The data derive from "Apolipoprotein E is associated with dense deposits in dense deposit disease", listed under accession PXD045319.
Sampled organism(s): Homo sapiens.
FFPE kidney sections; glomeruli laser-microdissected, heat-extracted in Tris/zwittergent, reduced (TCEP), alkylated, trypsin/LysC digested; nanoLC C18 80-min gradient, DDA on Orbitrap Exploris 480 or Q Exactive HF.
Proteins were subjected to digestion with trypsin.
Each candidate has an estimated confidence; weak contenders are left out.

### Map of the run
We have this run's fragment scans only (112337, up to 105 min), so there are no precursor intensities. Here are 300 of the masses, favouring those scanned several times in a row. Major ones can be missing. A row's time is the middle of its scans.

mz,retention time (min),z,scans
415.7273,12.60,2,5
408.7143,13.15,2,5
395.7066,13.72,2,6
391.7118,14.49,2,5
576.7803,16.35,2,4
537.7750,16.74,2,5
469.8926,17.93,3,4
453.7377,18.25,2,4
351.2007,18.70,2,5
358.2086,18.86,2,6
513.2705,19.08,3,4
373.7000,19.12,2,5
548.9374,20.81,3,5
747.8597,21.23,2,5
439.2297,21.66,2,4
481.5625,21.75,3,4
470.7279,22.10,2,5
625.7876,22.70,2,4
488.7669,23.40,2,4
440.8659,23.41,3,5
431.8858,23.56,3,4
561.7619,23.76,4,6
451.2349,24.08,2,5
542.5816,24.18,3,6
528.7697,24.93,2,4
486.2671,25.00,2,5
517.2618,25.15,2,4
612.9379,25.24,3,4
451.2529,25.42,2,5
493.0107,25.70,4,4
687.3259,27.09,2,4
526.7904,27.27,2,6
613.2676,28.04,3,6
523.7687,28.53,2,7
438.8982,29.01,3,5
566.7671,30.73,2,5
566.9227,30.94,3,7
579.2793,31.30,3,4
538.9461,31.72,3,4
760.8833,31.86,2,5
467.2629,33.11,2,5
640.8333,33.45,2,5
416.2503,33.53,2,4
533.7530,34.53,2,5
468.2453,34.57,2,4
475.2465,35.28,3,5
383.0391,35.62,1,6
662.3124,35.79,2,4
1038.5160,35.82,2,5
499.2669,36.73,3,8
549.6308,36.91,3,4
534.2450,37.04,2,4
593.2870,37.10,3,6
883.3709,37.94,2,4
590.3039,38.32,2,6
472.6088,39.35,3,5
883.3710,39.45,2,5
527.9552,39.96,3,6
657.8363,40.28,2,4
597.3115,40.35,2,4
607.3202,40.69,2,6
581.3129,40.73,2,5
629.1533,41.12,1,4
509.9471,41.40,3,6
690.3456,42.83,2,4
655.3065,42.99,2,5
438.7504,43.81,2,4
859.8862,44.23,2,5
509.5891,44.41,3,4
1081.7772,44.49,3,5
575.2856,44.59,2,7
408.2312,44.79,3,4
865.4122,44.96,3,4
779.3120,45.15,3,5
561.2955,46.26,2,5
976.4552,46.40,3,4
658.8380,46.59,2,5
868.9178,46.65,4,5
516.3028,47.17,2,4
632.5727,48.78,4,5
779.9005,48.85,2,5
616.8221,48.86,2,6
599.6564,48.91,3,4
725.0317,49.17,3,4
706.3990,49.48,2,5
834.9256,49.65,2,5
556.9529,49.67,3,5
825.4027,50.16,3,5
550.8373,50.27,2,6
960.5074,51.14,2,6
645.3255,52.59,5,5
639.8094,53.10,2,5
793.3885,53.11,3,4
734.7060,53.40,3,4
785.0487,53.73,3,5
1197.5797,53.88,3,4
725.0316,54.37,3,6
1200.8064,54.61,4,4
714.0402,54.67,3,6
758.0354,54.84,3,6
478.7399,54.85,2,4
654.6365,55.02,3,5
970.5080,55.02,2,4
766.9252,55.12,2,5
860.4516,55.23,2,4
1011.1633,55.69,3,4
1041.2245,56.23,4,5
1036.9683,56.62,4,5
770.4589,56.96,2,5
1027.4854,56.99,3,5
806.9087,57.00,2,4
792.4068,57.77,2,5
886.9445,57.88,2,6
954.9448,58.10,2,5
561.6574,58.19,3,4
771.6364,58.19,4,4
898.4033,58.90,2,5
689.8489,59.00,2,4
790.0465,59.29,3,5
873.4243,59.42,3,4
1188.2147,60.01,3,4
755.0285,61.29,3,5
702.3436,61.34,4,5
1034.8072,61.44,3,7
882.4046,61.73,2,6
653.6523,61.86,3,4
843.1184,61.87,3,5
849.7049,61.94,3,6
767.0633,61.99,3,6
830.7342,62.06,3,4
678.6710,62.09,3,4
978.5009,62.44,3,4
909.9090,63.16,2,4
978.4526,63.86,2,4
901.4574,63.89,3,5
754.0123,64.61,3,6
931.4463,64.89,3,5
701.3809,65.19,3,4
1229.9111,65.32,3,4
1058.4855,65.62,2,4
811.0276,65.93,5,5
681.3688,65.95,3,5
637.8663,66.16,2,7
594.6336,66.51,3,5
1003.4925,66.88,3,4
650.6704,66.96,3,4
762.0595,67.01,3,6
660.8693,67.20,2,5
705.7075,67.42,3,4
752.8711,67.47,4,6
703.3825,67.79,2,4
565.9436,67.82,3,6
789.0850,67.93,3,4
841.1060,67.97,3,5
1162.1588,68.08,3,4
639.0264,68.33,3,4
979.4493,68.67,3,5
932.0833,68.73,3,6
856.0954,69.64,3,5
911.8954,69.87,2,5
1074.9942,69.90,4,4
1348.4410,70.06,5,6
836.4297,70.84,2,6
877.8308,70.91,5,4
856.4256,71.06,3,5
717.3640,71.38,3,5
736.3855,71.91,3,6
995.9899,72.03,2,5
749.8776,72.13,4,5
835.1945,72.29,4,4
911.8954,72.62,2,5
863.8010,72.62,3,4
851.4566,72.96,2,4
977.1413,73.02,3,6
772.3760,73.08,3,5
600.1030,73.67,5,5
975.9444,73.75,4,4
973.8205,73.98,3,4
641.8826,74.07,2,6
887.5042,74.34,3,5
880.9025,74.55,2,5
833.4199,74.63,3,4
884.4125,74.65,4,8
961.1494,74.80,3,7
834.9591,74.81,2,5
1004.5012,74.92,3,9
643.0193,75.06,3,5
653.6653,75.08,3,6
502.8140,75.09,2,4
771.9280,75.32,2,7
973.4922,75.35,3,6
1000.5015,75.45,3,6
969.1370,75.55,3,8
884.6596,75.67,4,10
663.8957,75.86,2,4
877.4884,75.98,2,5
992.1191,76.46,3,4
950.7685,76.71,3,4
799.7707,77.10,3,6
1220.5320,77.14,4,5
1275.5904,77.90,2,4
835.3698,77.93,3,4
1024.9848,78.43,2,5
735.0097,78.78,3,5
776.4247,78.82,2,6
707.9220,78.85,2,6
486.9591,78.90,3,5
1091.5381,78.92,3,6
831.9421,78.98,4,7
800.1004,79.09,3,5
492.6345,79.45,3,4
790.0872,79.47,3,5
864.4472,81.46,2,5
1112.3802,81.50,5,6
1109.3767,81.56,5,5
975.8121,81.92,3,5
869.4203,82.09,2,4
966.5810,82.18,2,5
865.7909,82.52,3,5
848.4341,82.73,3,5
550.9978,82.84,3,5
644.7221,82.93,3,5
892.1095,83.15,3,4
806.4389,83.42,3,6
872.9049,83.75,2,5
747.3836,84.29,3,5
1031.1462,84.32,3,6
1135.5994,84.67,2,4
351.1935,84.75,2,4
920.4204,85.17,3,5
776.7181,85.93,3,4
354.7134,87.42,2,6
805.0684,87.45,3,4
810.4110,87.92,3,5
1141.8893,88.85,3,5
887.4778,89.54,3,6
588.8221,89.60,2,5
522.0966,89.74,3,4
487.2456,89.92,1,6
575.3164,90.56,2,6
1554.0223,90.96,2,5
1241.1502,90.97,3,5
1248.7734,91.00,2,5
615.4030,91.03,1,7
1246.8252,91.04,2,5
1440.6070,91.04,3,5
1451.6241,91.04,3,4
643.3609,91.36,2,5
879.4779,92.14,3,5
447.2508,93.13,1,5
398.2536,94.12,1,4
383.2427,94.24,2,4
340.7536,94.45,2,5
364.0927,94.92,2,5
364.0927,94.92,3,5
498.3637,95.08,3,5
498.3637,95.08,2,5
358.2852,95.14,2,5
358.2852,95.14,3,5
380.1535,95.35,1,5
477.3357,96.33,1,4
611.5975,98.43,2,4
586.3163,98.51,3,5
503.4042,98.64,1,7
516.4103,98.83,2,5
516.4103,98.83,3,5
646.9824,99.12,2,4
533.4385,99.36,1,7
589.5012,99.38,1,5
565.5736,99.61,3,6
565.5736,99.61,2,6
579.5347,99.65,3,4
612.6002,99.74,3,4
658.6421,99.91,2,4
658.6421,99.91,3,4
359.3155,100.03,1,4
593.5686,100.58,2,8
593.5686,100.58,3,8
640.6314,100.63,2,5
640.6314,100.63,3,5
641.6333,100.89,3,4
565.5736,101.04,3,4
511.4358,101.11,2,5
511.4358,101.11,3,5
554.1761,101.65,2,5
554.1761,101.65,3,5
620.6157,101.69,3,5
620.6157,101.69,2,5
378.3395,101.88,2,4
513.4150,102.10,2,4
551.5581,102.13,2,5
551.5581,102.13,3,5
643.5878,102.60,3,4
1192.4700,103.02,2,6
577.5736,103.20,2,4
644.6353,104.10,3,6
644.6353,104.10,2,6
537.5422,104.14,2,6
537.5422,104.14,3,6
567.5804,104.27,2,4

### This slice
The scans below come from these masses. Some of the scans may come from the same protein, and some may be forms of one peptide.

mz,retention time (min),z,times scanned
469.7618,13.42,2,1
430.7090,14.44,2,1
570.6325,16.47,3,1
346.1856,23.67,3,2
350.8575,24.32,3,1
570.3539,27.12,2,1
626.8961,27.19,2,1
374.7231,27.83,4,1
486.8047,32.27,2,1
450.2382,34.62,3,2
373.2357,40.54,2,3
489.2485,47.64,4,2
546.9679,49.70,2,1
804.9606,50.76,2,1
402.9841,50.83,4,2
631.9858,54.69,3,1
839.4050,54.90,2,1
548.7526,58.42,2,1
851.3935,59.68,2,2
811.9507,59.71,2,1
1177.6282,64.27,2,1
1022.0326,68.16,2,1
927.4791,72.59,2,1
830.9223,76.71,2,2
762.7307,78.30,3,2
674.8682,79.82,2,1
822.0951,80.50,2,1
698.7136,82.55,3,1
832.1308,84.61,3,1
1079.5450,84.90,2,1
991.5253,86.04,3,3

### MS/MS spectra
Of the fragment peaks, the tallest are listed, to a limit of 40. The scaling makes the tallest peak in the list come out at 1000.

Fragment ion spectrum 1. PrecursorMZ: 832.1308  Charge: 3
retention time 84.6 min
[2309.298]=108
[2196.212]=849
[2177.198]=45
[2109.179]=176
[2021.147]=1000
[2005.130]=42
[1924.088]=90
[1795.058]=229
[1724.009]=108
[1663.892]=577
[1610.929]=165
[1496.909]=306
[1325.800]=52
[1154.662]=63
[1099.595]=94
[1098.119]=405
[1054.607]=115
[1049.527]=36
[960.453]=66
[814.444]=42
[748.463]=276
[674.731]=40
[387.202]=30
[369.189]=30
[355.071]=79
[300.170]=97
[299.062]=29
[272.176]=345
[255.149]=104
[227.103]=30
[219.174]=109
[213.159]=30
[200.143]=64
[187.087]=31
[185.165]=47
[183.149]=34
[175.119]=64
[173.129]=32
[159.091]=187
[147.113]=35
Fragment annotation:
2021.147  y20
1098.119  y22++
272.176  a2
748.463  y15++
1795.058  y18
159.091  imm W
1610.929  y16
1054.607  y21++
1724.009  y17
300.170  b2
1924.088  y19
175.119  y1
1154.662  y23++
1325.800  y13
185.165  int. IV-CO
2177.198  y22-H2O
387.202  b3
369.189  b3-H2O
213.159  int. IV
227.103  int. PE
Possible identities:
* WLSSPEALDGIVGTLGAQALALRR 90%
Source protein: Exocyst complex component 3-like protein 2 (EXOC3L2, Q2M3D2)

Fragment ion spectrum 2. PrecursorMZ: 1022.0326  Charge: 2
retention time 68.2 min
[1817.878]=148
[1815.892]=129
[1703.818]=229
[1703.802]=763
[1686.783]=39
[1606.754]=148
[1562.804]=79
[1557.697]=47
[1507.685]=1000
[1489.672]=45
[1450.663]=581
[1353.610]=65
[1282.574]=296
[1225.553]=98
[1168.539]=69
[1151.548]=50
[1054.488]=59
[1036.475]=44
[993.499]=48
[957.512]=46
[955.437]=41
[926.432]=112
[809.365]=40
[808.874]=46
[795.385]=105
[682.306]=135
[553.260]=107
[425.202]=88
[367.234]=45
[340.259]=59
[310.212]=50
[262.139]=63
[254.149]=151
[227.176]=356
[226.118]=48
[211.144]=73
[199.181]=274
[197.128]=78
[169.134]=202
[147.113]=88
Fragment annotation:
1507.685  y14
1703.802  y16
1450.663  y13
227.176  b2
1282.574  y11
199.181  a2
169.134  int. PV-CO
254.149  int. PVG
1606.754  y15
682.306  y5
926.432  y7
553.260  y4
795.385  y6
1225.553  y10
147.113  y1
425.202  y3
197.128  int. PV
211.144  int. LP
1168.539  y9
1353.610  y12
262.139  y2
340.259  b3
1054.488  y8
310.212  int. LPV
226.118  int. GPA
1489.672  y14-H2O
367.234  int. LPVG
1036.475  y8-H2O
1686.783  y16-NH3
Possible identities:
* LILPVGPAGGNQMLEQYDK 99%
Source protein: Protein-L-isoaspartate(D-aspartate) O-methyltransferase (PCMT1, P22061)

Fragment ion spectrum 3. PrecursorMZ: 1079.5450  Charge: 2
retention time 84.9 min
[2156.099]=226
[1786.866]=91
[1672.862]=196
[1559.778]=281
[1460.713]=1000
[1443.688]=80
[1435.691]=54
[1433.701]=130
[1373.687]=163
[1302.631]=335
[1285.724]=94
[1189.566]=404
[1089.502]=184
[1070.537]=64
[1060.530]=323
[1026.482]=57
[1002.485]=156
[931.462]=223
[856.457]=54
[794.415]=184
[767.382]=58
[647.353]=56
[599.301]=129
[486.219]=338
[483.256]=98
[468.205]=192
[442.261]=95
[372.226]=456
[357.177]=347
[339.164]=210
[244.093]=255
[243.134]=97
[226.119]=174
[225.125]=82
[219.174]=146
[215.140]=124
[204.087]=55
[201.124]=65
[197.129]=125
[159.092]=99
Fragment annotation:
1460.713  y12
372.226  y3
1189.566  y9
357.177  b3
486.219  b4
1302.631  y10
1060.530  y8
1559.778  y13
244.093  int. NE
931.462  y7
339.164  b3-H2O
1672.862  y14
468.205  b4-H2O
794.415  y6
226.119  int. QP
1373.687  y11
599.301  b5
215.140  a2
483.256  y4-NH3
243.134  b2
1786.866  b15
225.125  b2-H2O
1443.688  y12-NH3
1070.537  parent-H2O++
767.382  b7-H2O
647.353  y5
856.457  b8
Possible identities:
* ELNELVSAIEEHFFQPQK 99%
Source protein: Phosphopentomutase (PGM2, Q96G03)

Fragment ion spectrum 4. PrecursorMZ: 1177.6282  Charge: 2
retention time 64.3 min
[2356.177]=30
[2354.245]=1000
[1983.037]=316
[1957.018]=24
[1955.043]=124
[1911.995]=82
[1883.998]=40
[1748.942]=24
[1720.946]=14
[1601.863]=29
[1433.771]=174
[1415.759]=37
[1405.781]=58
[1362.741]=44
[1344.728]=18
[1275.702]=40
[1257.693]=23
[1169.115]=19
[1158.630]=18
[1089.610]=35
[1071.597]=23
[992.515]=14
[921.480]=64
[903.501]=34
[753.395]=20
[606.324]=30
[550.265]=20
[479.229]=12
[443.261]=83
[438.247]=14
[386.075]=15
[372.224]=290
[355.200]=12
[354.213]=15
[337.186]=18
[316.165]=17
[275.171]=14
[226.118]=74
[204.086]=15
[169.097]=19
Fragment annotation:
2354.245  parent
1983.037  b20
372.224  y3
1433.771  b15
1955.043  a20
443.261  y4
1911.995  b19
226.118  int. PQ
921.480  y8
1405.781  a15
1362.741  b14
1883.998  a19
1275.702  b13
1415.759  b15-H2O
1089.610  b11
903.501  b9
606.324  y5
1601.863  b17
1748.942  b18
1071.597  b11-H2O
1257.693  b13-H2O
550.265  int. PAFYA
753.395  y6
169.097  int. AP
1169.115  parent-NH3++
1158.630  b12-H2O
1344.728  b14-H2O
316.165  int. PAF
354.213  y3-H2O
275.171  y2
992.515  y9
1720.946  a18
438.247  b4
355.200  y3-NH3
479.229  int. PAFY
Possible identities:
* [Acetyl]-AAPRPSPAISVSVSAPAFYAPQK 99%
Source protein: Zyxin (ZYX, Q15942)

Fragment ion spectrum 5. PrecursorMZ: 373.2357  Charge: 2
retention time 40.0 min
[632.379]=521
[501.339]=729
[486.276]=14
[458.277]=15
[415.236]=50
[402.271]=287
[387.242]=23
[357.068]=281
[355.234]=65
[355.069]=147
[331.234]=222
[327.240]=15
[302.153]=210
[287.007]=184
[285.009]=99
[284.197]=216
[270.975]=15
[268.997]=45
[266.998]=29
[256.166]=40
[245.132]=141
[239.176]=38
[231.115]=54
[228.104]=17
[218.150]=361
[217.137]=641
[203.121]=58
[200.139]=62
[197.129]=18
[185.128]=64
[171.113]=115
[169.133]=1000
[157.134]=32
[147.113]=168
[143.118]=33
Fragment annotation:
501.339  y5
217.137  a2
632.379  y6
218.150  y2
402.271  y4
331.234  y3
284.197  int. VAL
302.153  int. MVA
147.113  y1
245.132  b2
171.113  int. VA
355.234  int. VALA
185.128  int. AL
200.139  y2-H2O
203.121  int. MV-CO
231.115  int. MV
415.236  b4
256.166  int. ALA
143.118  int. VA-CO
157.134  int. AL-CO
387.242  a4
Possible identities:
* LMVALAK 99%
Source protein: Annexin A2 (ANXA2, P07355) (or a close relative)

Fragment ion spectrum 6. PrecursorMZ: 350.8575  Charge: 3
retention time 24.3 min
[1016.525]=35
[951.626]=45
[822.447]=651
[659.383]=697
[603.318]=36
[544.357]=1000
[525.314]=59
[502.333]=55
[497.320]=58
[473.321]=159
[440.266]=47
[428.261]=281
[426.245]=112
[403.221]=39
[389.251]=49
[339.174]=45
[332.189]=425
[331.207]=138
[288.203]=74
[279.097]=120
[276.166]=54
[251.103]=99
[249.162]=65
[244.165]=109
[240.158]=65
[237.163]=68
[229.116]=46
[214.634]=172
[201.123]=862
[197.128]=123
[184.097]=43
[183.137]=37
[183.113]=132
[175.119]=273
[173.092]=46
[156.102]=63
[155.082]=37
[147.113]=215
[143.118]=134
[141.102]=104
Fragment annotation:
544.357  y5
201.123  a2
659.383  y6
822.447  y7
175.119  y1
473.321  y4
279.097  int. YD
251.103  int. YD-CO
237.163  y4++
229.116  b2
Possible identities:
* DLYDAGVK[Methyl]R 85%
Source protein: Annexin A2 (ANXA2, P07355) (or a close relative)

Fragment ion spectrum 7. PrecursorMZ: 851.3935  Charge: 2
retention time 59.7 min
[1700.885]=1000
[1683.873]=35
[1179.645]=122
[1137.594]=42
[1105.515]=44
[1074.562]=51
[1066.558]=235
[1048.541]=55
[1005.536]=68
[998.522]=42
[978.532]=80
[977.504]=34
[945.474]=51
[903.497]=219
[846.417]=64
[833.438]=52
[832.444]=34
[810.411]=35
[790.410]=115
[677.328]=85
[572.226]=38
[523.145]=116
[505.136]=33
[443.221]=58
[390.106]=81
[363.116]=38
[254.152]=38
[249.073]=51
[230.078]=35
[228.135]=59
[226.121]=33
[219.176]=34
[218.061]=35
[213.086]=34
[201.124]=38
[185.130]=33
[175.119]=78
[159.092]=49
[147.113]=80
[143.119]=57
Fragment annotation: nothing assigned
Possible identities: unknown

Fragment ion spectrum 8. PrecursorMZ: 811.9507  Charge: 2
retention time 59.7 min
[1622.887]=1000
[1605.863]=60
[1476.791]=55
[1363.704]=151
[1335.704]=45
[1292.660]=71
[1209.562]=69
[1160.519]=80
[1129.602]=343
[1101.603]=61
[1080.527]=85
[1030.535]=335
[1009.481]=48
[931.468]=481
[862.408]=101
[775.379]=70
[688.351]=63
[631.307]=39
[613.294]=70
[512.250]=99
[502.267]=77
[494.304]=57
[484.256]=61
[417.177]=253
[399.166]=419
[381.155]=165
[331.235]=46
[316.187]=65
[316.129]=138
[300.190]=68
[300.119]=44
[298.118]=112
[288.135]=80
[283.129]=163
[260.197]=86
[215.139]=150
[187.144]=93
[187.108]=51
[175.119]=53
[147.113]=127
Fragment annotation:
1622.887  parent
931.468  b8
1129.602  b10
1030.535  b9
1363.704  b12
147.113  y1
260.197  y2
1292.660  b11
1101.603  a10
1476.791  b13
331.235  y3
1335.704  a12
Possible identities:
* RK[Formyl]TVTAMDVVYALK 40%
Source protein: Histone H4 (H4C1, P62805), if the peptide is right

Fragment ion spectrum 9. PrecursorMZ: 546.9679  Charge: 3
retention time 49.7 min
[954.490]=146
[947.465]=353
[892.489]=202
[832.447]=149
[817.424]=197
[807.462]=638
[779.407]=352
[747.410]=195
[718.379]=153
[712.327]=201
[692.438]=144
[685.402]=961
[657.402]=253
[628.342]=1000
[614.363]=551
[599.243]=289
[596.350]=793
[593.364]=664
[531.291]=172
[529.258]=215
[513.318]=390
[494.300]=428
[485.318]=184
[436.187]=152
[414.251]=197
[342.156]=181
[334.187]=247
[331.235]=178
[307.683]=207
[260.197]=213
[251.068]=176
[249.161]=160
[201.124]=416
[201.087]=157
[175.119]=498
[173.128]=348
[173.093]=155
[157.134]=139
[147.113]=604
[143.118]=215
Fragment annotation:
685.402  b6
596.350  b5-H2O
593.364  y5
807.462  y7
147.113  y1
614.363  b5
494.300  y4
201.124  int. TV
513.318  b4
947.465  b8
173.128  int. TV-CO
657.402  a6
260.197  y2
307.683  b5++
414.251  b3
485.318  a4
331.235  y3
173.093  int. TA
832.447  b7
954.490  y8
692.438  y6
Possible identities:
* RK[Formyl]TVTAM[Oxidation]DVVYALK 85%
Source protein: Histone H4 (H4C1, P62805)

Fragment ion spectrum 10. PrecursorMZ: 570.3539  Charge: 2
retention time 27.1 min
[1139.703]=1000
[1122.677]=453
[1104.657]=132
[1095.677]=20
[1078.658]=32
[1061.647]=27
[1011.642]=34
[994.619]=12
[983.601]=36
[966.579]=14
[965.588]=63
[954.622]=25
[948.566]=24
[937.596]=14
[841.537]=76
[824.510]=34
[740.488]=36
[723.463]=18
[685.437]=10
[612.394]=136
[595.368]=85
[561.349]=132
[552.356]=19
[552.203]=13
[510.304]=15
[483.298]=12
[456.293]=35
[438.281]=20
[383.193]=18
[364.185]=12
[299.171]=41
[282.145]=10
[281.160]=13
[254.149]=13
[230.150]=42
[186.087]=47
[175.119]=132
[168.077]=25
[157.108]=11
Fragment annotation:
1139.703  parent
612.394  y5
561.349  parent-H2O++
175.119  y1
595.368  y5-NH3
841.537  y7
965.588  b9
186.087  b2
299.171  b3
740.488  y6
824.510  y7-NH3
1011.642  y9
954.622  y8
168.077  b2-H2O
948.566  b9-NH3
438.281  int. PAIR
383.193  b4-NH3
723.463  y6-NH3
510.304  b5-H2O
937.596  y8-NH3
281.160  b3-H2O
994.619  y9-NH3
483.298  b9++
157.108  y1-H2O
282.145  b3-NH3
Possible identities:
* QGITKPAIRR 99%
Source protein: Histone H4 (H4C1, P62805)

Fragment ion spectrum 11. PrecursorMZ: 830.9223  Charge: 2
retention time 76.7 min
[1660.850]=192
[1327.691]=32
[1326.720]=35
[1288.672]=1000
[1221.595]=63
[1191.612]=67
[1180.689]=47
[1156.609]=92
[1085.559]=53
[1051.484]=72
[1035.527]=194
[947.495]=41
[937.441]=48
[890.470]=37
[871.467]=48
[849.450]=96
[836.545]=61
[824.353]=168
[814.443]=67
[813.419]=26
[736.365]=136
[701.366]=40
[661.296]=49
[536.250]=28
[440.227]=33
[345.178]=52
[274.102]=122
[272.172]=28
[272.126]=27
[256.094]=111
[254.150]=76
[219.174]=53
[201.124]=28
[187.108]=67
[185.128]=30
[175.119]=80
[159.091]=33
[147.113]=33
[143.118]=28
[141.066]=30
Fragment annotation:
1288.672  y10
1035.527  y8
736.365  y6
274.102  b3
256.094  b3-H2O
849.450  y7
175.119  y1
254.150  int. PK[Formyl]
1191.612  y9
440.227  int. PK[Formyl]W
159.091  imm W
141.066  b2-H2O
201.124  int. IS
536.250  y4
Possible identities:
* GTDVPK[Formyl]WISIMTER 90%
Source protein: Annexin A2 (ANXA2, P07355) (or a close relative)

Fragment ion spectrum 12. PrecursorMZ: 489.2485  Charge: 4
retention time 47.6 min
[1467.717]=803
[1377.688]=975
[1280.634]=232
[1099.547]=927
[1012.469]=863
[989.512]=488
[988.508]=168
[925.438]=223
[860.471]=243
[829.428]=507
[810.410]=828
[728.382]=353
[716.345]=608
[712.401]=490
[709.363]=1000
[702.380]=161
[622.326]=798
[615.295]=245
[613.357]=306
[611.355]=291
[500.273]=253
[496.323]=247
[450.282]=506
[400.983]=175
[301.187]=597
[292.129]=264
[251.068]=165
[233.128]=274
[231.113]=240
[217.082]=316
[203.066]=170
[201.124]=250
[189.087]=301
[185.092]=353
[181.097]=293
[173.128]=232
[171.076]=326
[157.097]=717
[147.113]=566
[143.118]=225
Fragment annotation:
709.363  y6
1012.469  y9
810.410  y7
622.326  y5
716.345  b6
147.113  y1
829.428  b7
450.282  y3
217.082  b2
189.087  a2
500.273  int. DLEK[Methyl]
925.438  y8
Possible identities:
* TDLEK[Methyl]DIISDTSGDFRK 70%
* TDLE[Methyl]KDIISDTSGDFRK 10%
* TDLEKD[Methyl]IISDTSGDFRK 10%
The site of the modification is ambiguous.
Source protein: Annexin A2 (ANXA2, P07355) (or a close relative)

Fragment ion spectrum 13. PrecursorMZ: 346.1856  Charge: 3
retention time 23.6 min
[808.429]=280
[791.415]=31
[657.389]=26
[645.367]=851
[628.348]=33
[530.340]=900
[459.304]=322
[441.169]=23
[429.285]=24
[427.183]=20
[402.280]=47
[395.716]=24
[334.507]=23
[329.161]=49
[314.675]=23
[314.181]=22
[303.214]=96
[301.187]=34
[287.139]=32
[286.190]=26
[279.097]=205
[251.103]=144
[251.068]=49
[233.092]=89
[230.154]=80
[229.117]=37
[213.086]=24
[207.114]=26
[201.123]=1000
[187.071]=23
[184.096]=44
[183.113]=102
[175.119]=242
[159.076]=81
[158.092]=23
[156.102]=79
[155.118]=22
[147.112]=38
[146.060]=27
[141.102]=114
Relative to scan 6, the neutral mass is about 14.02 Da lighter. Shared peaks include that scan's b2 and y1. Moved by the same mass, divided by the ion's charge: scan 6's y4 to 459.304, y4++ to 230.154, y5 to 530.340, y6 to 645.367, y7 to 808.429.
Fragment annotation:
201.123  a2
530.340  y5
645.367  y6
459.304  y4
808.429  y7
175.119  y1
279.097  int. YD
251.103  int. YD-CO
303.214  y2
159.076  int. DA-CO
230.154  y4++
402.280  y3
229.117  b2
286.190  y2-NH3
395.716  y7-H2O++
158.092  y1-NH3
314.675  y6-NH3++
187.071  int. DA
314.181  y6-H2O++
Possible identities:
* DLYDAGVKR 99%
Source protein: Annexin A2 (ANXA2, P07355) (or a close relative)

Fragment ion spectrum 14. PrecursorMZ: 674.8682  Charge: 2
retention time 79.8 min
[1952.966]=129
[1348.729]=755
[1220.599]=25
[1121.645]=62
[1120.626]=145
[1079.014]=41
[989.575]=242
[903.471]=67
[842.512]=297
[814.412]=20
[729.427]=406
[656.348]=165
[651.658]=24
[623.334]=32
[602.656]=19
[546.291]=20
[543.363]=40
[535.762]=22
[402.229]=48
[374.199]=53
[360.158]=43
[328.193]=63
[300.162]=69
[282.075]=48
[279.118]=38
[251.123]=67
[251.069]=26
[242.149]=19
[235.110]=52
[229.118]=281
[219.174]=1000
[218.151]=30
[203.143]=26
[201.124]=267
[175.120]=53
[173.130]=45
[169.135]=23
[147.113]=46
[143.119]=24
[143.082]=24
Fragment annotation:
1348.729  parent
729.427  y7
842.512  y8
229.118  b2
201.124  a2
989.575  y9
1120.626  y10
300.162  y3-NH3
328.193  y6-NH3++
175.120  y1
360.158  b3
543.363  y5
Possible identities:
* VEMFLGELLAAR 99%
Source protein: Nesprin-1 (SYNE1, Q8NF91)

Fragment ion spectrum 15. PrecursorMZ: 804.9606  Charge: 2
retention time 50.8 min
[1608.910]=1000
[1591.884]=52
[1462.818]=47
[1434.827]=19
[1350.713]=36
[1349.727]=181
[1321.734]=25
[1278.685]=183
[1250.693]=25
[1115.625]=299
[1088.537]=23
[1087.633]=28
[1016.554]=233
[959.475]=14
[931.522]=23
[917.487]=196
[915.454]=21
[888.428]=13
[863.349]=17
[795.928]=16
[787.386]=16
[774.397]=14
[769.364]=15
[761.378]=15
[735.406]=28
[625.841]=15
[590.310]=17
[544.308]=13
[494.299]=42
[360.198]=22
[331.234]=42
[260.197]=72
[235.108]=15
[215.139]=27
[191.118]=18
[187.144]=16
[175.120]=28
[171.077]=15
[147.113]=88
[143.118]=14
Fragment annotation:
1608.910  parent
1115.625  b10
1016.554  b9
917.487  b8
1278.685  b11
1349.727  b12
147.113  y1
260.197  y2
1462.818  b13
494.299  y4
331.234  y3
1087.633  a10
1250.693  a11
1321.734  a12
235.108  int. YA
Possible identities:
* RK[Methyl]TVTAMDVVYALK 30%
Source protein: Histone H4 (H4C1, P62805), if the peptide is right

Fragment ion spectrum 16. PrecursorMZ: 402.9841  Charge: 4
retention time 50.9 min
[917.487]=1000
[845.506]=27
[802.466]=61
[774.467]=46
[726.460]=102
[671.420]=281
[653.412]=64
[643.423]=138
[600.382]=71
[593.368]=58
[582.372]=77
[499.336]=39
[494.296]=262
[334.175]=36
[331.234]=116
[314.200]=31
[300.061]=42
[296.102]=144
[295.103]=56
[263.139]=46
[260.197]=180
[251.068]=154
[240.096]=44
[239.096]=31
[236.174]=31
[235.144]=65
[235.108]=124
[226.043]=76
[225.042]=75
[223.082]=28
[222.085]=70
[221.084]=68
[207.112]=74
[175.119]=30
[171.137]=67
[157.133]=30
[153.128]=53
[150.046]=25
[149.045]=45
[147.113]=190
Relative to scan 9, the neutral mass is about 29.97 Da lighter. Shared peaks include that scan's y1, y2, y3, y4 and y5. Moved by the same mass: that scan's b7 to 802.466, b8 to 917.487.
Fragment annotation:
917.487  b8
671.420  b6
494.296  y4
147.113  y1
260.197  y2
643.423  a6
235.108  int. YA
331.234  y3
582.372  b5-H2O
207.112  int. YA-CO
600.382  b5
235.144  int. VY-CO
653.412  b6-H2O
802.466  b7
593.368  y5
774.467  a7
263.139  int. VY
499.336  b4
334.175  int. VYA
Possible identities:
* RK[Methyl]TVTAMDVVYALK 75%
* R[Methyl]KTVTAMDVVYALK 10%
The site of the modification is ambiguous.
Source protein: Histone H4 (H4C1, P62805)

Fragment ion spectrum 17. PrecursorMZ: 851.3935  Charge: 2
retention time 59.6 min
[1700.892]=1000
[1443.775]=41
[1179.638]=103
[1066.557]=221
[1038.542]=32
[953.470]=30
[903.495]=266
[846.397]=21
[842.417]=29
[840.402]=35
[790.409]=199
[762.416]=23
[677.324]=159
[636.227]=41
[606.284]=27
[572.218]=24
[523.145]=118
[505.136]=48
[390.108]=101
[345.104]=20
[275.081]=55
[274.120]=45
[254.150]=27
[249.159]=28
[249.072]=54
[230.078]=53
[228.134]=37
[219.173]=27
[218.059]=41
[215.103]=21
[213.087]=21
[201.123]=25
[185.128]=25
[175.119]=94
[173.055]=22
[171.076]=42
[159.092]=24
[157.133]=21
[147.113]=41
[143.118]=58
Fragment annotation:
903.495  b8
1066.557  b9
790.409  b7
677.324  b6
523.145  y5
1179.638  b10
390.108  int. C[Carbamidomethyl]GGD
275.081  int. C[Carbamidomethyl]GG
249.072  y2
230.078  int. GGD
505.136  y5-H2O
636.227  y6
606.284  b5
762.416  a7
173.055  b2
345.104  y4-H2O
Possible identities:
* GDYQK[Methyl]ALLYLC[Carbamidomethyl]GGDD 85%
Source protein: Annexin A2 (ANXA2, P07355) (or a close relative)

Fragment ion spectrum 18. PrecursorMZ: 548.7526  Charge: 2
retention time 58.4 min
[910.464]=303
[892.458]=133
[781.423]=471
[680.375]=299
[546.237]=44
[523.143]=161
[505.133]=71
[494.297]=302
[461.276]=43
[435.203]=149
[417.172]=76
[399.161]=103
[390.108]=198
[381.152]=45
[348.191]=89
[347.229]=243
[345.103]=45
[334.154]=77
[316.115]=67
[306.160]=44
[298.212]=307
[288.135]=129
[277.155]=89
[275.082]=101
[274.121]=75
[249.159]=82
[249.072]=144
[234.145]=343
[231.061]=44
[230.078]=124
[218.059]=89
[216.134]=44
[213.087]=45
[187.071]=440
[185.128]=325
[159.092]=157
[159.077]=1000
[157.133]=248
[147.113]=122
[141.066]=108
Relative to scan 17, this peptide measures about 605.28 Da lighter. Shared peaks include scan 17's y2 and y5. Moved by the same mass: that scan's b7 to 185.128 (b2 here), b8 to 298.212 (b3 here), b9 to 461.276 (b4 here).
Fragment annotation:
185.128  b2
298.212  b3
157.133  a2
523.143  y5
249.072  y2
505.133  y5-H2O
345.103  y4-H2O
231.061  y2-H2O
461.276  b4
Possible identities:
* ALLYLC[Carbamidomethyl]GGDD 99%
Source protein: Annexin A2 (ANXA2, P07355) (or a close relative)

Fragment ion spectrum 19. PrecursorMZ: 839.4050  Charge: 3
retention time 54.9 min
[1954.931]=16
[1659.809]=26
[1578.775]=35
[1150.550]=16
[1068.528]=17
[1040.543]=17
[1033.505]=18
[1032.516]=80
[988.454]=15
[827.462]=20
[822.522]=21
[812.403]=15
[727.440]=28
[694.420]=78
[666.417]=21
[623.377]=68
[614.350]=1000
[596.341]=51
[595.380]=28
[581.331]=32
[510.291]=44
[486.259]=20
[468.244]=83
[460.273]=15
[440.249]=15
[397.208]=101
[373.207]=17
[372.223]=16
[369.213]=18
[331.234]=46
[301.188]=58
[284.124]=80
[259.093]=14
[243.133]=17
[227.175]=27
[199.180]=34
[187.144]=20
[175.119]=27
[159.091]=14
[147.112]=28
Fragment annotation:
301.188  y3
147.112  y1
827.462  y8
372.223  y4
812.403  y16-NH3++
259.093  b2
Possible identities:
* EEMSQLTGQNSGDVNVEINVAPGK 20%
* LPEEMGLLQ[Deamidated]GSSGDKRAP[Oxidation]GDQGEK 15%
* LPEEM[Oxidation]GLLQGSSGDKRAPGDQGEK as its M+1 isotope 10%
Source protein: Keratin, type I cytoskeletal 9 (KRT9, P35527) (or a close relative), a common contaminant, if the peptide is right

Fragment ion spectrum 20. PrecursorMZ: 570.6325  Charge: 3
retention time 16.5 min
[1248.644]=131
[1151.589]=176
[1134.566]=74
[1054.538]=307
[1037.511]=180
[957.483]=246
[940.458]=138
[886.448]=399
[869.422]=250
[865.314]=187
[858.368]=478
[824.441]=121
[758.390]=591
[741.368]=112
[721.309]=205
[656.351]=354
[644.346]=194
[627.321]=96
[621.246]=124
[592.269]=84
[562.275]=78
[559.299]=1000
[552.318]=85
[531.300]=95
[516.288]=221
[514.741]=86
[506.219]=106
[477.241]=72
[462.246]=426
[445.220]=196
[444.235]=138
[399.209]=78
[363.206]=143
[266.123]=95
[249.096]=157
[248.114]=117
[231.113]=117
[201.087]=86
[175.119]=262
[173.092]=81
Fragment annotation:
559.299  b5
758.390  y6
462.246  b4
886.448  y7
656.351  b6
1054.538  y9
175.119  y1
869.422  y7-NH3
957.483  y8
516.288  y4
445.220  b4-NH3
644.346  y5
1037.511  y9-NH3
1151.589  y10
249.096  b2-NH3
940.458  y8-NH3
444.235  b4-H2O
1248.644  y11
824.441  b8
248.114  b2-H2O
741.368  y6-NH3
627.321  y5-NH3
531.300  a5
266.123  b2
1134.566  y10-NH3
Possible identities:
* QHPVPPPAQNQNQVR 99%
Source protein: Zyxin (ZYX, Q15942)
Likely co-fragmented peptide: LGIHEDSTNR, charge 2, m/z 571.28; its peaks: y4 477.241, y5 592.269, y6 721.309, y7 858.368

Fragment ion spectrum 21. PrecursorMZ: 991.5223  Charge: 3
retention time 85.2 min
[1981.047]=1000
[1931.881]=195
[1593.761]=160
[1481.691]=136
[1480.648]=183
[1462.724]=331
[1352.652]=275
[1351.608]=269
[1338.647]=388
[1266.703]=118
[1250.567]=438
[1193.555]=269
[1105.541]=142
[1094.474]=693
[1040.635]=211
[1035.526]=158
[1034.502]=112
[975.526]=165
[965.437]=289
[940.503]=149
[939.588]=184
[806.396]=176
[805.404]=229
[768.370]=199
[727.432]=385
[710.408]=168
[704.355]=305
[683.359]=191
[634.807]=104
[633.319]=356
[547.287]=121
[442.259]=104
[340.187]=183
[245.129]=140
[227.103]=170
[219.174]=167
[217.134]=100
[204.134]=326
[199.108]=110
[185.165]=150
Fragment annotation:
1094.474  y10
1250.567  y12
727.432  b7
633.319  y6
204.134  y2
704.355  y7
965.437  y9
1193.555  y11
1351.608  y13
805.404  y8
1040.635  b10
683.359  int. PELLET
939.588  b9
1480.648  y14
340.187  int. PEL
227.103  int. PE
710.408  b7-NH3
1593.761  y15
185.165  a2
199.108  int. TP
Possible identities:
* VLSTLNVLVTPELLETGVEC[Carbamidomethyl]TASNDLGK 99%
Source protein: Cell surface glycoprotein MUC18 (MCAM, P43121)

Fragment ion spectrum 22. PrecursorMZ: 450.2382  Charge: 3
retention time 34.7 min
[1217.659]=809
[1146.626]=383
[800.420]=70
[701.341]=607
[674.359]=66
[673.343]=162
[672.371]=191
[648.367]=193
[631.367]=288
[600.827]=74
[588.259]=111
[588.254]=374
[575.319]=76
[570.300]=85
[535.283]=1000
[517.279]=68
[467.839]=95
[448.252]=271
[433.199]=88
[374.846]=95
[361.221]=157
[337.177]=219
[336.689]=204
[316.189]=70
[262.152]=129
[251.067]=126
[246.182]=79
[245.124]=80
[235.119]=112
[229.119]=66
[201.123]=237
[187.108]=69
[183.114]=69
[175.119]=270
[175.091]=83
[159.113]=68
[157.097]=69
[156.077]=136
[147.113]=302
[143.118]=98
Fragment annotation:
535.283  y5
1217.659  y11
701.341  b6
1146.626  y10
588.254  b5
448.252  y4
175.119  y1
201.123  int. LS
648.367  y6
673.343  a6
361.221  y3
262.152  y2
175.091  a2
245.124  y2-NH3
600.827  y11-NH3++
187.108  int. SV
183.114  int. LS-H2O
159.113  int. SV-CO
517.279  y5-H2O
229.119  int. DL
Possible identities:
* MANRDLLSSVSR 99%
Source protein: Annexin A7 (ANXA7, P20073)

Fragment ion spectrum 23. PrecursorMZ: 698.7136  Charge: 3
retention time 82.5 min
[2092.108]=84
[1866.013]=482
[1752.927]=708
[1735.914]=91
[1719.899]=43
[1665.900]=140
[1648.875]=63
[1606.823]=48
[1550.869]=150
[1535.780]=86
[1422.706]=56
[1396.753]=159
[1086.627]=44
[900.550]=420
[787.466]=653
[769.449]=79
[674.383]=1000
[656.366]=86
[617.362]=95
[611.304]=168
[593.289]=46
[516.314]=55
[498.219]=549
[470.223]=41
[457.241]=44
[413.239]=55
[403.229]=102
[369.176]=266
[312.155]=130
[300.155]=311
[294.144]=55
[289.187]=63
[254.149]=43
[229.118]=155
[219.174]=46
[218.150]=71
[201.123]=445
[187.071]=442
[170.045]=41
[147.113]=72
Fragment annotation:
1752.927  y16
1866.013  y17
201.123  a2
229.118  b2
1550.869  y14
1665.900  y15
1735.914  y16-NH3
147.113  y1
218.150  y2
1648.875  y15-NH3
Possible identities:
* DIISDTSGDFRK[Methyl]LMVALAK 30%
Source protein: Annexin A2 (ANXA2, P07355) (or a close relative), if the peptide is right

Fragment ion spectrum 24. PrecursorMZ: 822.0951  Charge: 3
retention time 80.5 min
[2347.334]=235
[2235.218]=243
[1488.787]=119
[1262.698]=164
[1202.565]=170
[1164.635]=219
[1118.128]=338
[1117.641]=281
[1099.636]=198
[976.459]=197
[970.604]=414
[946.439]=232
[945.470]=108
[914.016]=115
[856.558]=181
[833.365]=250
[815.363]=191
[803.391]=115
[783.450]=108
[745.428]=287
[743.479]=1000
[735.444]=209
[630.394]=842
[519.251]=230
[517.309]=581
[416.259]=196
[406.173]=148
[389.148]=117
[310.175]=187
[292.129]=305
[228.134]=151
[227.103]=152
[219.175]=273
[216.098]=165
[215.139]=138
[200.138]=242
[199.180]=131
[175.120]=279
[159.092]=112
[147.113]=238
Fragment annotation:
743.479  y6
630.394  y5
517.309  y4
970.604  y8
292.129  b2
175.120  y1
200.138  int. NI-CO
519.251  b4
1099.636  y9
976.459  b8
416.259  y3
856.558  y7
1202.565  b10
216.098  int. QS
1262.698  y10
227.103  int. PE
228.134  int. NI
406.173  b3
215.139  int. LT
1488.787  y12
389.148  b3-NH3
Possible identities:
* YQNILEQSPEYENLLLTLQR 99%
Source protein: Nesprin-1 (SYNE1, Q8NF91)

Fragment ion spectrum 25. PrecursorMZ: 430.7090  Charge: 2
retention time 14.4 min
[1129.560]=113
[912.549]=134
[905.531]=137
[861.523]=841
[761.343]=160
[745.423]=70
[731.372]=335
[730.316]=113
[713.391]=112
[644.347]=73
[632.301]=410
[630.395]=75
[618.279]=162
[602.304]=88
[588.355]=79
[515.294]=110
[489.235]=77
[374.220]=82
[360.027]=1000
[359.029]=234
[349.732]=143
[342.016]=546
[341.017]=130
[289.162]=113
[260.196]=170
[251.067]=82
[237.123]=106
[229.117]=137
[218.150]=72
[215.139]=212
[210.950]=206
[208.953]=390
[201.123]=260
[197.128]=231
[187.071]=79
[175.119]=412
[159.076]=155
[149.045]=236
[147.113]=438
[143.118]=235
Fragment annotation:
175.119  y1
731.372  y6
215.139  a2
618.279  y5
374.220  y3
489.235  y4
Possible identities:
* ELEDQAR 90%
Source protein: KN motif and ankyrin repeat domain-containing protein 3 (KANK3, Q6NY19)

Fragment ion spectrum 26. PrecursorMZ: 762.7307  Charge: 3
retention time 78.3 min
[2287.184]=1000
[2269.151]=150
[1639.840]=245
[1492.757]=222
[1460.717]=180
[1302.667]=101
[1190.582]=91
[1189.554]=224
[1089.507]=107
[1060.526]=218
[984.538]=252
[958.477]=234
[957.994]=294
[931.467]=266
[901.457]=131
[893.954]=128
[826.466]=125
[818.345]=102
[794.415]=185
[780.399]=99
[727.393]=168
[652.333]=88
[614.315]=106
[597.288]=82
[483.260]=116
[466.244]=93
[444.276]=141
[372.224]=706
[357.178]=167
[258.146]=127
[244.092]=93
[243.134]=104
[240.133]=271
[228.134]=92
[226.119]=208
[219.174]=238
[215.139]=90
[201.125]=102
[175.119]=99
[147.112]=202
Compared with scan 3, this peptide measures about 128.09 Da heavier. Shared peaks include scan 3's y3, y6, y7, y8, y9 and y12. Shifted by that mass: scan 3's b4 to 614.315 (b5 here), b5 to 727.393 (b6 here), b8 to 984.538 (b9 here).
Fragment annotation:
372.224  y3
957.994  b16++
240.133  b2-H2O
931.467  y7
984.538  b9
1639.840  b14
958.477  y16++
1189.554  y9
1492.757  b13
1060.526  y8
226.119  int. QP
147.112  y1
794.415  y6
1460.717  y12
727.393  b6
357.178  int. ELN
901.457  y15++
893.954  b15++
258.146  b2
826.466  b7
483.260  y4-NH3
614.315  b5
243.134  int. EL
1302.667  y10
780.399  y13++
244.092  int. NE
466.244  y7++
228.134  int. LN
215.139  int. EL-CO
597.288  b5-NH3
Possible identities:
* KELNELVSAIEEHFFQPQK 99%
Source protein: Phosphopentomutase (PGM2, Q96G03)

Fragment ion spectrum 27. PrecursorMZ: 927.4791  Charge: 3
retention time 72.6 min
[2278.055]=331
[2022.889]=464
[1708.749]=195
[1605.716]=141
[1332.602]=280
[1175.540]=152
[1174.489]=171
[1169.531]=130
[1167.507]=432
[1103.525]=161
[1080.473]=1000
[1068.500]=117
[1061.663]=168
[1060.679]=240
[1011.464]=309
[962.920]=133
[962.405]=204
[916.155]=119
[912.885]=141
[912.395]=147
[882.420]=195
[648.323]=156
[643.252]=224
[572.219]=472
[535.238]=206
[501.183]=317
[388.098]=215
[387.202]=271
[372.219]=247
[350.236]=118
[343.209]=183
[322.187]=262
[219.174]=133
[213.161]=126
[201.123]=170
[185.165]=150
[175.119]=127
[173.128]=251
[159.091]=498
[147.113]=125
Fragment annotation:
1011.464  y9
1332.602  y12
535.238  y5
882.420  y8
648.323  y6
185.165  a2
1605.716  y15
213.161  b2
147.113  y1
Possible identities:
* VLSPLRSPPLIGSESAYESFLSADDK as its M+2 isotope 90%
Source protein: Microtubule-associated protein 1B (MAP1B, P46821)

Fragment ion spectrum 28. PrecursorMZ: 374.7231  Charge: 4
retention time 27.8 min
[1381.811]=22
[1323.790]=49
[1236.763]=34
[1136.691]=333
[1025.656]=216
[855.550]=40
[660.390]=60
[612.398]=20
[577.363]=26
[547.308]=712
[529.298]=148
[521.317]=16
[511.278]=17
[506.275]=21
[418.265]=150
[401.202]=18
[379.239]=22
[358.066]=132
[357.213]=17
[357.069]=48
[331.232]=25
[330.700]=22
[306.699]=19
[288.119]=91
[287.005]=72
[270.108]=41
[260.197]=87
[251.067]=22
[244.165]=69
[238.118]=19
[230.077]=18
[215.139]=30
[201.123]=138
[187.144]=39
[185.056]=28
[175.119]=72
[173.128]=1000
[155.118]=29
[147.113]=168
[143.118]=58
Fragment annotation:
1136.691  y10-NH3
1025.656  y9
175.119  y1
855.550  y7
577.363  y10++
612.398  y5
306.699  y5++
230.077  b2
Possible identities:
* DNIQGITK[Methyl]PAIRR 85%
Source protein: Histone H4 (H4C1, P62805)

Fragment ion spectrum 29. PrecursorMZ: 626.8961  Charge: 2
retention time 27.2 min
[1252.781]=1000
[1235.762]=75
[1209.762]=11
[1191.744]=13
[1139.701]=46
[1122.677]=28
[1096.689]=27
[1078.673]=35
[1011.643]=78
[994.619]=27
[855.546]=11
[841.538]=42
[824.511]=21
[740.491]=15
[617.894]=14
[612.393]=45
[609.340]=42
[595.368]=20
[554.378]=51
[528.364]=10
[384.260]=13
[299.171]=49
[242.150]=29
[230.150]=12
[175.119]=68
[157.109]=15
Against scan 10, this peptide measures about 113.08 Da heavier. The peaks in common include that scan's y1, y5, y6, y7 and y9. Moved by the same mass: that scan's b2 to 299.171 (b3 here), b9 to 1078.673 (b10 here).
Fragment annotation:
1252.781  parent
1011.643  y9
175.119  y1
299.171  b3
1139.701  y10
612.393  y5
841.538  y7
1078.673  b10
242.150  b2
1122.677  y10-NH3
994.619  y9-NH3
824.511  y7-NH3
595.368  y5-NH3
157.109  y1-H2O
740.491  y6
617.894  parent-H2O++
Possible identities:
* IQGITKPAIRR 99%
Source protein: Histone H4 (H4C1, P62805)

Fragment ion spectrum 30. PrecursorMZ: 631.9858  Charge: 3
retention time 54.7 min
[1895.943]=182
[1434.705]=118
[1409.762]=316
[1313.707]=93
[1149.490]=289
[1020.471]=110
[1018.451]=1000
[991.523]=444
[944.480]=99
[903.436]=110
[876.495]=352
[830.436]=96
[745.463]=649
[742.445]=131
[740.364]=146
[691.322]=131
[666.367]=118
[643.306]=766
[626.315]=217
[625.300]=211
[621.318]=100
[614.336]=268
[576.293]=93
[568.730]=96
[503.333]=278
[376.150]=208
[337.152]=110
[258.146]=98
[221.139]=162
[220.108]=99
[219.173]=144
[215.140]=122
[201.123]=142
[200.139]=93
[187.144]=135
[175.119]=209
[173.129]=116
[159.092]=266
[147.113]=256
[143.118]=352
Fragment annotation:
1018.451  b8
643.306  b5
745.463  y6
991.523  y8
876.495  y7
1149.490  b9
503.333  y4
147.113  y1
626.315  y10++
625.300  b5-H2O
376.150  int. PYD
740.364  b6
201.123  int. SI
173.129  int. SI-CO
903.436  b7
200.139  y3-NH3++
Possible identities:
* YK[Methyl]SYSPYDMLESIRK 70%
* K[Methyl]YSYSPYDMLESIRK 15%
These differ by one swap of neighbours.
Source protein: Annexin A2 (ANXA2, P07355) (or a close relative), if the peptide is right

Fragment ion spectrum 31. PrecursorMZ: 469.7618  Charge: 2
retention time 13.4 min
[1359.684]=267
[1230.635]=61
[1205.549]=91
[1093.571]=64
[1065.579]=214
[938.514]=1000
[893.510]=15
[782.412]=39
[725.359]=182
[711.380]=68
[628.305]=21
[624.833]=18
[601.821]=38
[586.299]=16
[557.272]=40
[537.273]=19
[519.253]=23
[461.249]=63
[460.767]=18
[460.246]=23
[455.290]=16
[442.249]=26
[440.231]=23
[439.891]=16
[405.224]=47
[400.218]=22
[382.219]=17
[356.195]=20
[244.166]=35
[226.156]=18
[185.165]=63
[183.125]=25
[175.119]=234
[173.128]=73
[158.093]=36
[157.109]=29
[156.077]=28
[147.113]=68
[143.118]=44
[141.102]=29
Fragment annotation:
938.514  parent
175.119  y1
711.380  y7
461.249  parent-NH3++
782.412  y8
158.093  y1-NH3
157.109  y1-H2O
442.249  y4-H2O
460.246  y4
356.195  y7++
382.219  b4
Possible identities:
* RAPGPPTSR 99%
Source protein: KN motif and ankyrin repeat domain-containing protein 3 (KANK3, Q6NY19)

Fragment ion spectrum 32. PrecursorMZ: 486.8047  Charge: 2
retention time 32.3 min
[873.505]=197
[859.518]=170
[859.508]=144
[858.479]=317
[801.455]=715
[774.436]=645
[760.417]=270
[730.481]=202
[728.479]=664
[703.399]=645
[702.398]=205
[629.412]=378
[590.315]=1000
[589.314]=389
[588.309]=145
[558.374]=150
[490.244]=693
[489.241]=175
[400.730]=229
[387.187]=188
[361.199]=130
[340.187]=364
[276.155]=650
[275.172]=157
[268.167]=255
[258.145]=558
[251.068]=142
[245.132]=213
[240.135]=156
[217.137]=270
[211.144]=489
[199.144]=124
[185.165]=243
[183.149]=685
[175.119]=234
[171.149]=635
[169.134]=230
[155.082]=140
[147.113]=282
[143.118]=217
Against scan 5, this peptide measures about 227.14 Da heavier. Shared peaks include that scan's b2. Moved by the same mass: scan 5's y3 to 558.374 (y5 here), y4 to 629.412 (y6 here), y5 to 728.479 (y7 here), y6 to 859.518 (y8 here).
Fragment annotation:
728.479  y7
629.412  y6
217.137  a2
175.119  y1
245.132  b2
859.518  y8
558.374  y5
Possible identities:
* LMVALAK[Methyl]GR 85%
Source protein: Annexin A2 (ANXA2, P07355) (or a close relative)

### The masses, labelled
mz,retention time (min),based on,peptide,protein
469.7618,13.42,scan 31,RAPGPPTSR,KANK3
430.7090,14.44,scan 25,ELEDQAR,KANK3
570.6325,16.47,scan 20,QHPVPPPAQNQNQVR,ZYX
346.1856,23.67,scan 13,DLYDAGVKR,ANXA2 (or a close relative)
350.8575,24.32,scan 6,DLYDAGVK[Methyl]R,ANXA2 (or a close relative)
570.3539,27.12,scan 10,QGITKPAIRR,H4C1
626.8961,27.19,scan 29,IQGITKPAIRR,H4C1
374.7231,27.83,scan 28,DNIQGITK[Methyl]PAIRR,H4C1
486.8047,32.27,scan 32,LMVALAK[Methyl]GR,ANXA2 (or a close relative)
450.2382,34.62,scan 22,MANRDLLSSVSR,ANXA7
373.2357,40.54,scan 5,LMVALAK,ANXA2 (or a close relative)
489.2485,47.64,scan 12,TDLEK[Methyl]DIISDTSGDFRK (site uncertain),ANXA2 (or a close relative)
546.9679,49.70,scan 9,RK[Formyl]TVTAM[Oxidation]DVVYALK,H4C1
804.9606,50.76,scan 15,RK[Methyl]TVTAMDVVYALK (only a guess),"H4C1, if the peptide is right"
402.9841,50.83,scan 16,RK[Methyl]TVTAMDVVYALK (site uncertain),H4C1
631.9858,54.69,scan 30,YK[Methyl]SYSPYDMLESIRK (uncertain),"ANXA2 (or a close relative), if the peptide is right"
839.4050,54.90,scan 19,EEMSQLTGQNSGDVNVEINVAPGK (only a guess),"KRT9 (or a close relative), a contaminant, if the peptide is right"
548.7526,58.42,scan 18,ALLYLC[Carbamidomethyl]GGDD,ANXA2 (or a close relative)
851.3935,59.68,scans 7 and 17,GDYQK[Methyl]ALLYLC[Carbamidomethyl]GGDD,ANXA2 (or a close relative)
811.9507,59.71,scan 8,RK[Formyl]TVTAMDVVYALK (only a guess),"H4C1, if the peptide is right"
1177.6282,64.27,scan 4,[Acetyl]-AAPRPSPAISVSVSAPAFYAPQK,ZYX
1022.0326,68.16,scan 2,LILPVGPAGGNQMLEQYDK,PCMT1
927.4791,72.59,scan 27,VLSPLRSPPLIGSESAYESFLSADDK as its M+2 isotope,MAP1B
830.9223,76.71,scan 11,GTDVPK[Formyl]WISIMTER,ANXA2 (or a close relative)
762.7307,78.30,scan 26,KELNELVSAIEEHFFQPQK,PGM2
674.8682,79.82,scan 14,VEMFLGELLAAR,SYNE1
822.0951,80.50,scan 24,YQNILEQSPEYENLLLTLQR,SYNE1
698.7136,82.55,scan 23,DIISDTSGDFRK[Methyl]LMVALAK (only a guess),"ANXA2 (or a close relative), if the peptide is right"
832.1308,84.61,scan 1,WLSSPEALDGIVGTLGAQALALRR,EXOC3L2
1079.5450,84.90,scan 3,ELNELVSAIEEHFFQPQK,PGM2
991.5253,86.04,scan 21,VLSTLNVLVTPELLETGVEC[Carbamidomethyl]TASNDLGK,MCAM

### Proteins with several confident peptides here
- Scans 3 and 26: 2 peptides of Phosphopentomutase (PGM2, Q96G03). These scans cover residues 586-604 of its 612 residues.
- Scans 4 and 20: 2 peptides of Zyxin (ZYX, Q15942). These scans cover residues 2-24 and 329-343 of its 572 residues.
- Scans 5, 6, 11, 12, 13, 17, 18 and 32: 7 peptides of Annexin A2 (ANXA2, P07355). These scans cover residues 153-178, 197-205, 207-220 and 325-339 of its 339 residues. Each could also come from a close relative. Scans 23 and 30 may belong here too.
- Scans 9, 10, 16, 28 and 29: 4 peptides of Histone H4 (H4C1, P62805). These scans cover residues 25-37 and 79-92 of its 103 residues. Scans 8 and 15 may belong here too.
- Scans 14 and 24: 2 peptides of Nesprin-1 (SYNE1, Q8NF91). These scans cover residues 2560-2571 and 4605-4624 of its 8797 residues.
- Scans 25 and 31: 2 peptides of KN motif and ankyrin repeat domain-containing protein 3 (KANK3, Q6NY19). These scans cover residues 63-71 and 199-205 of its 821 residues.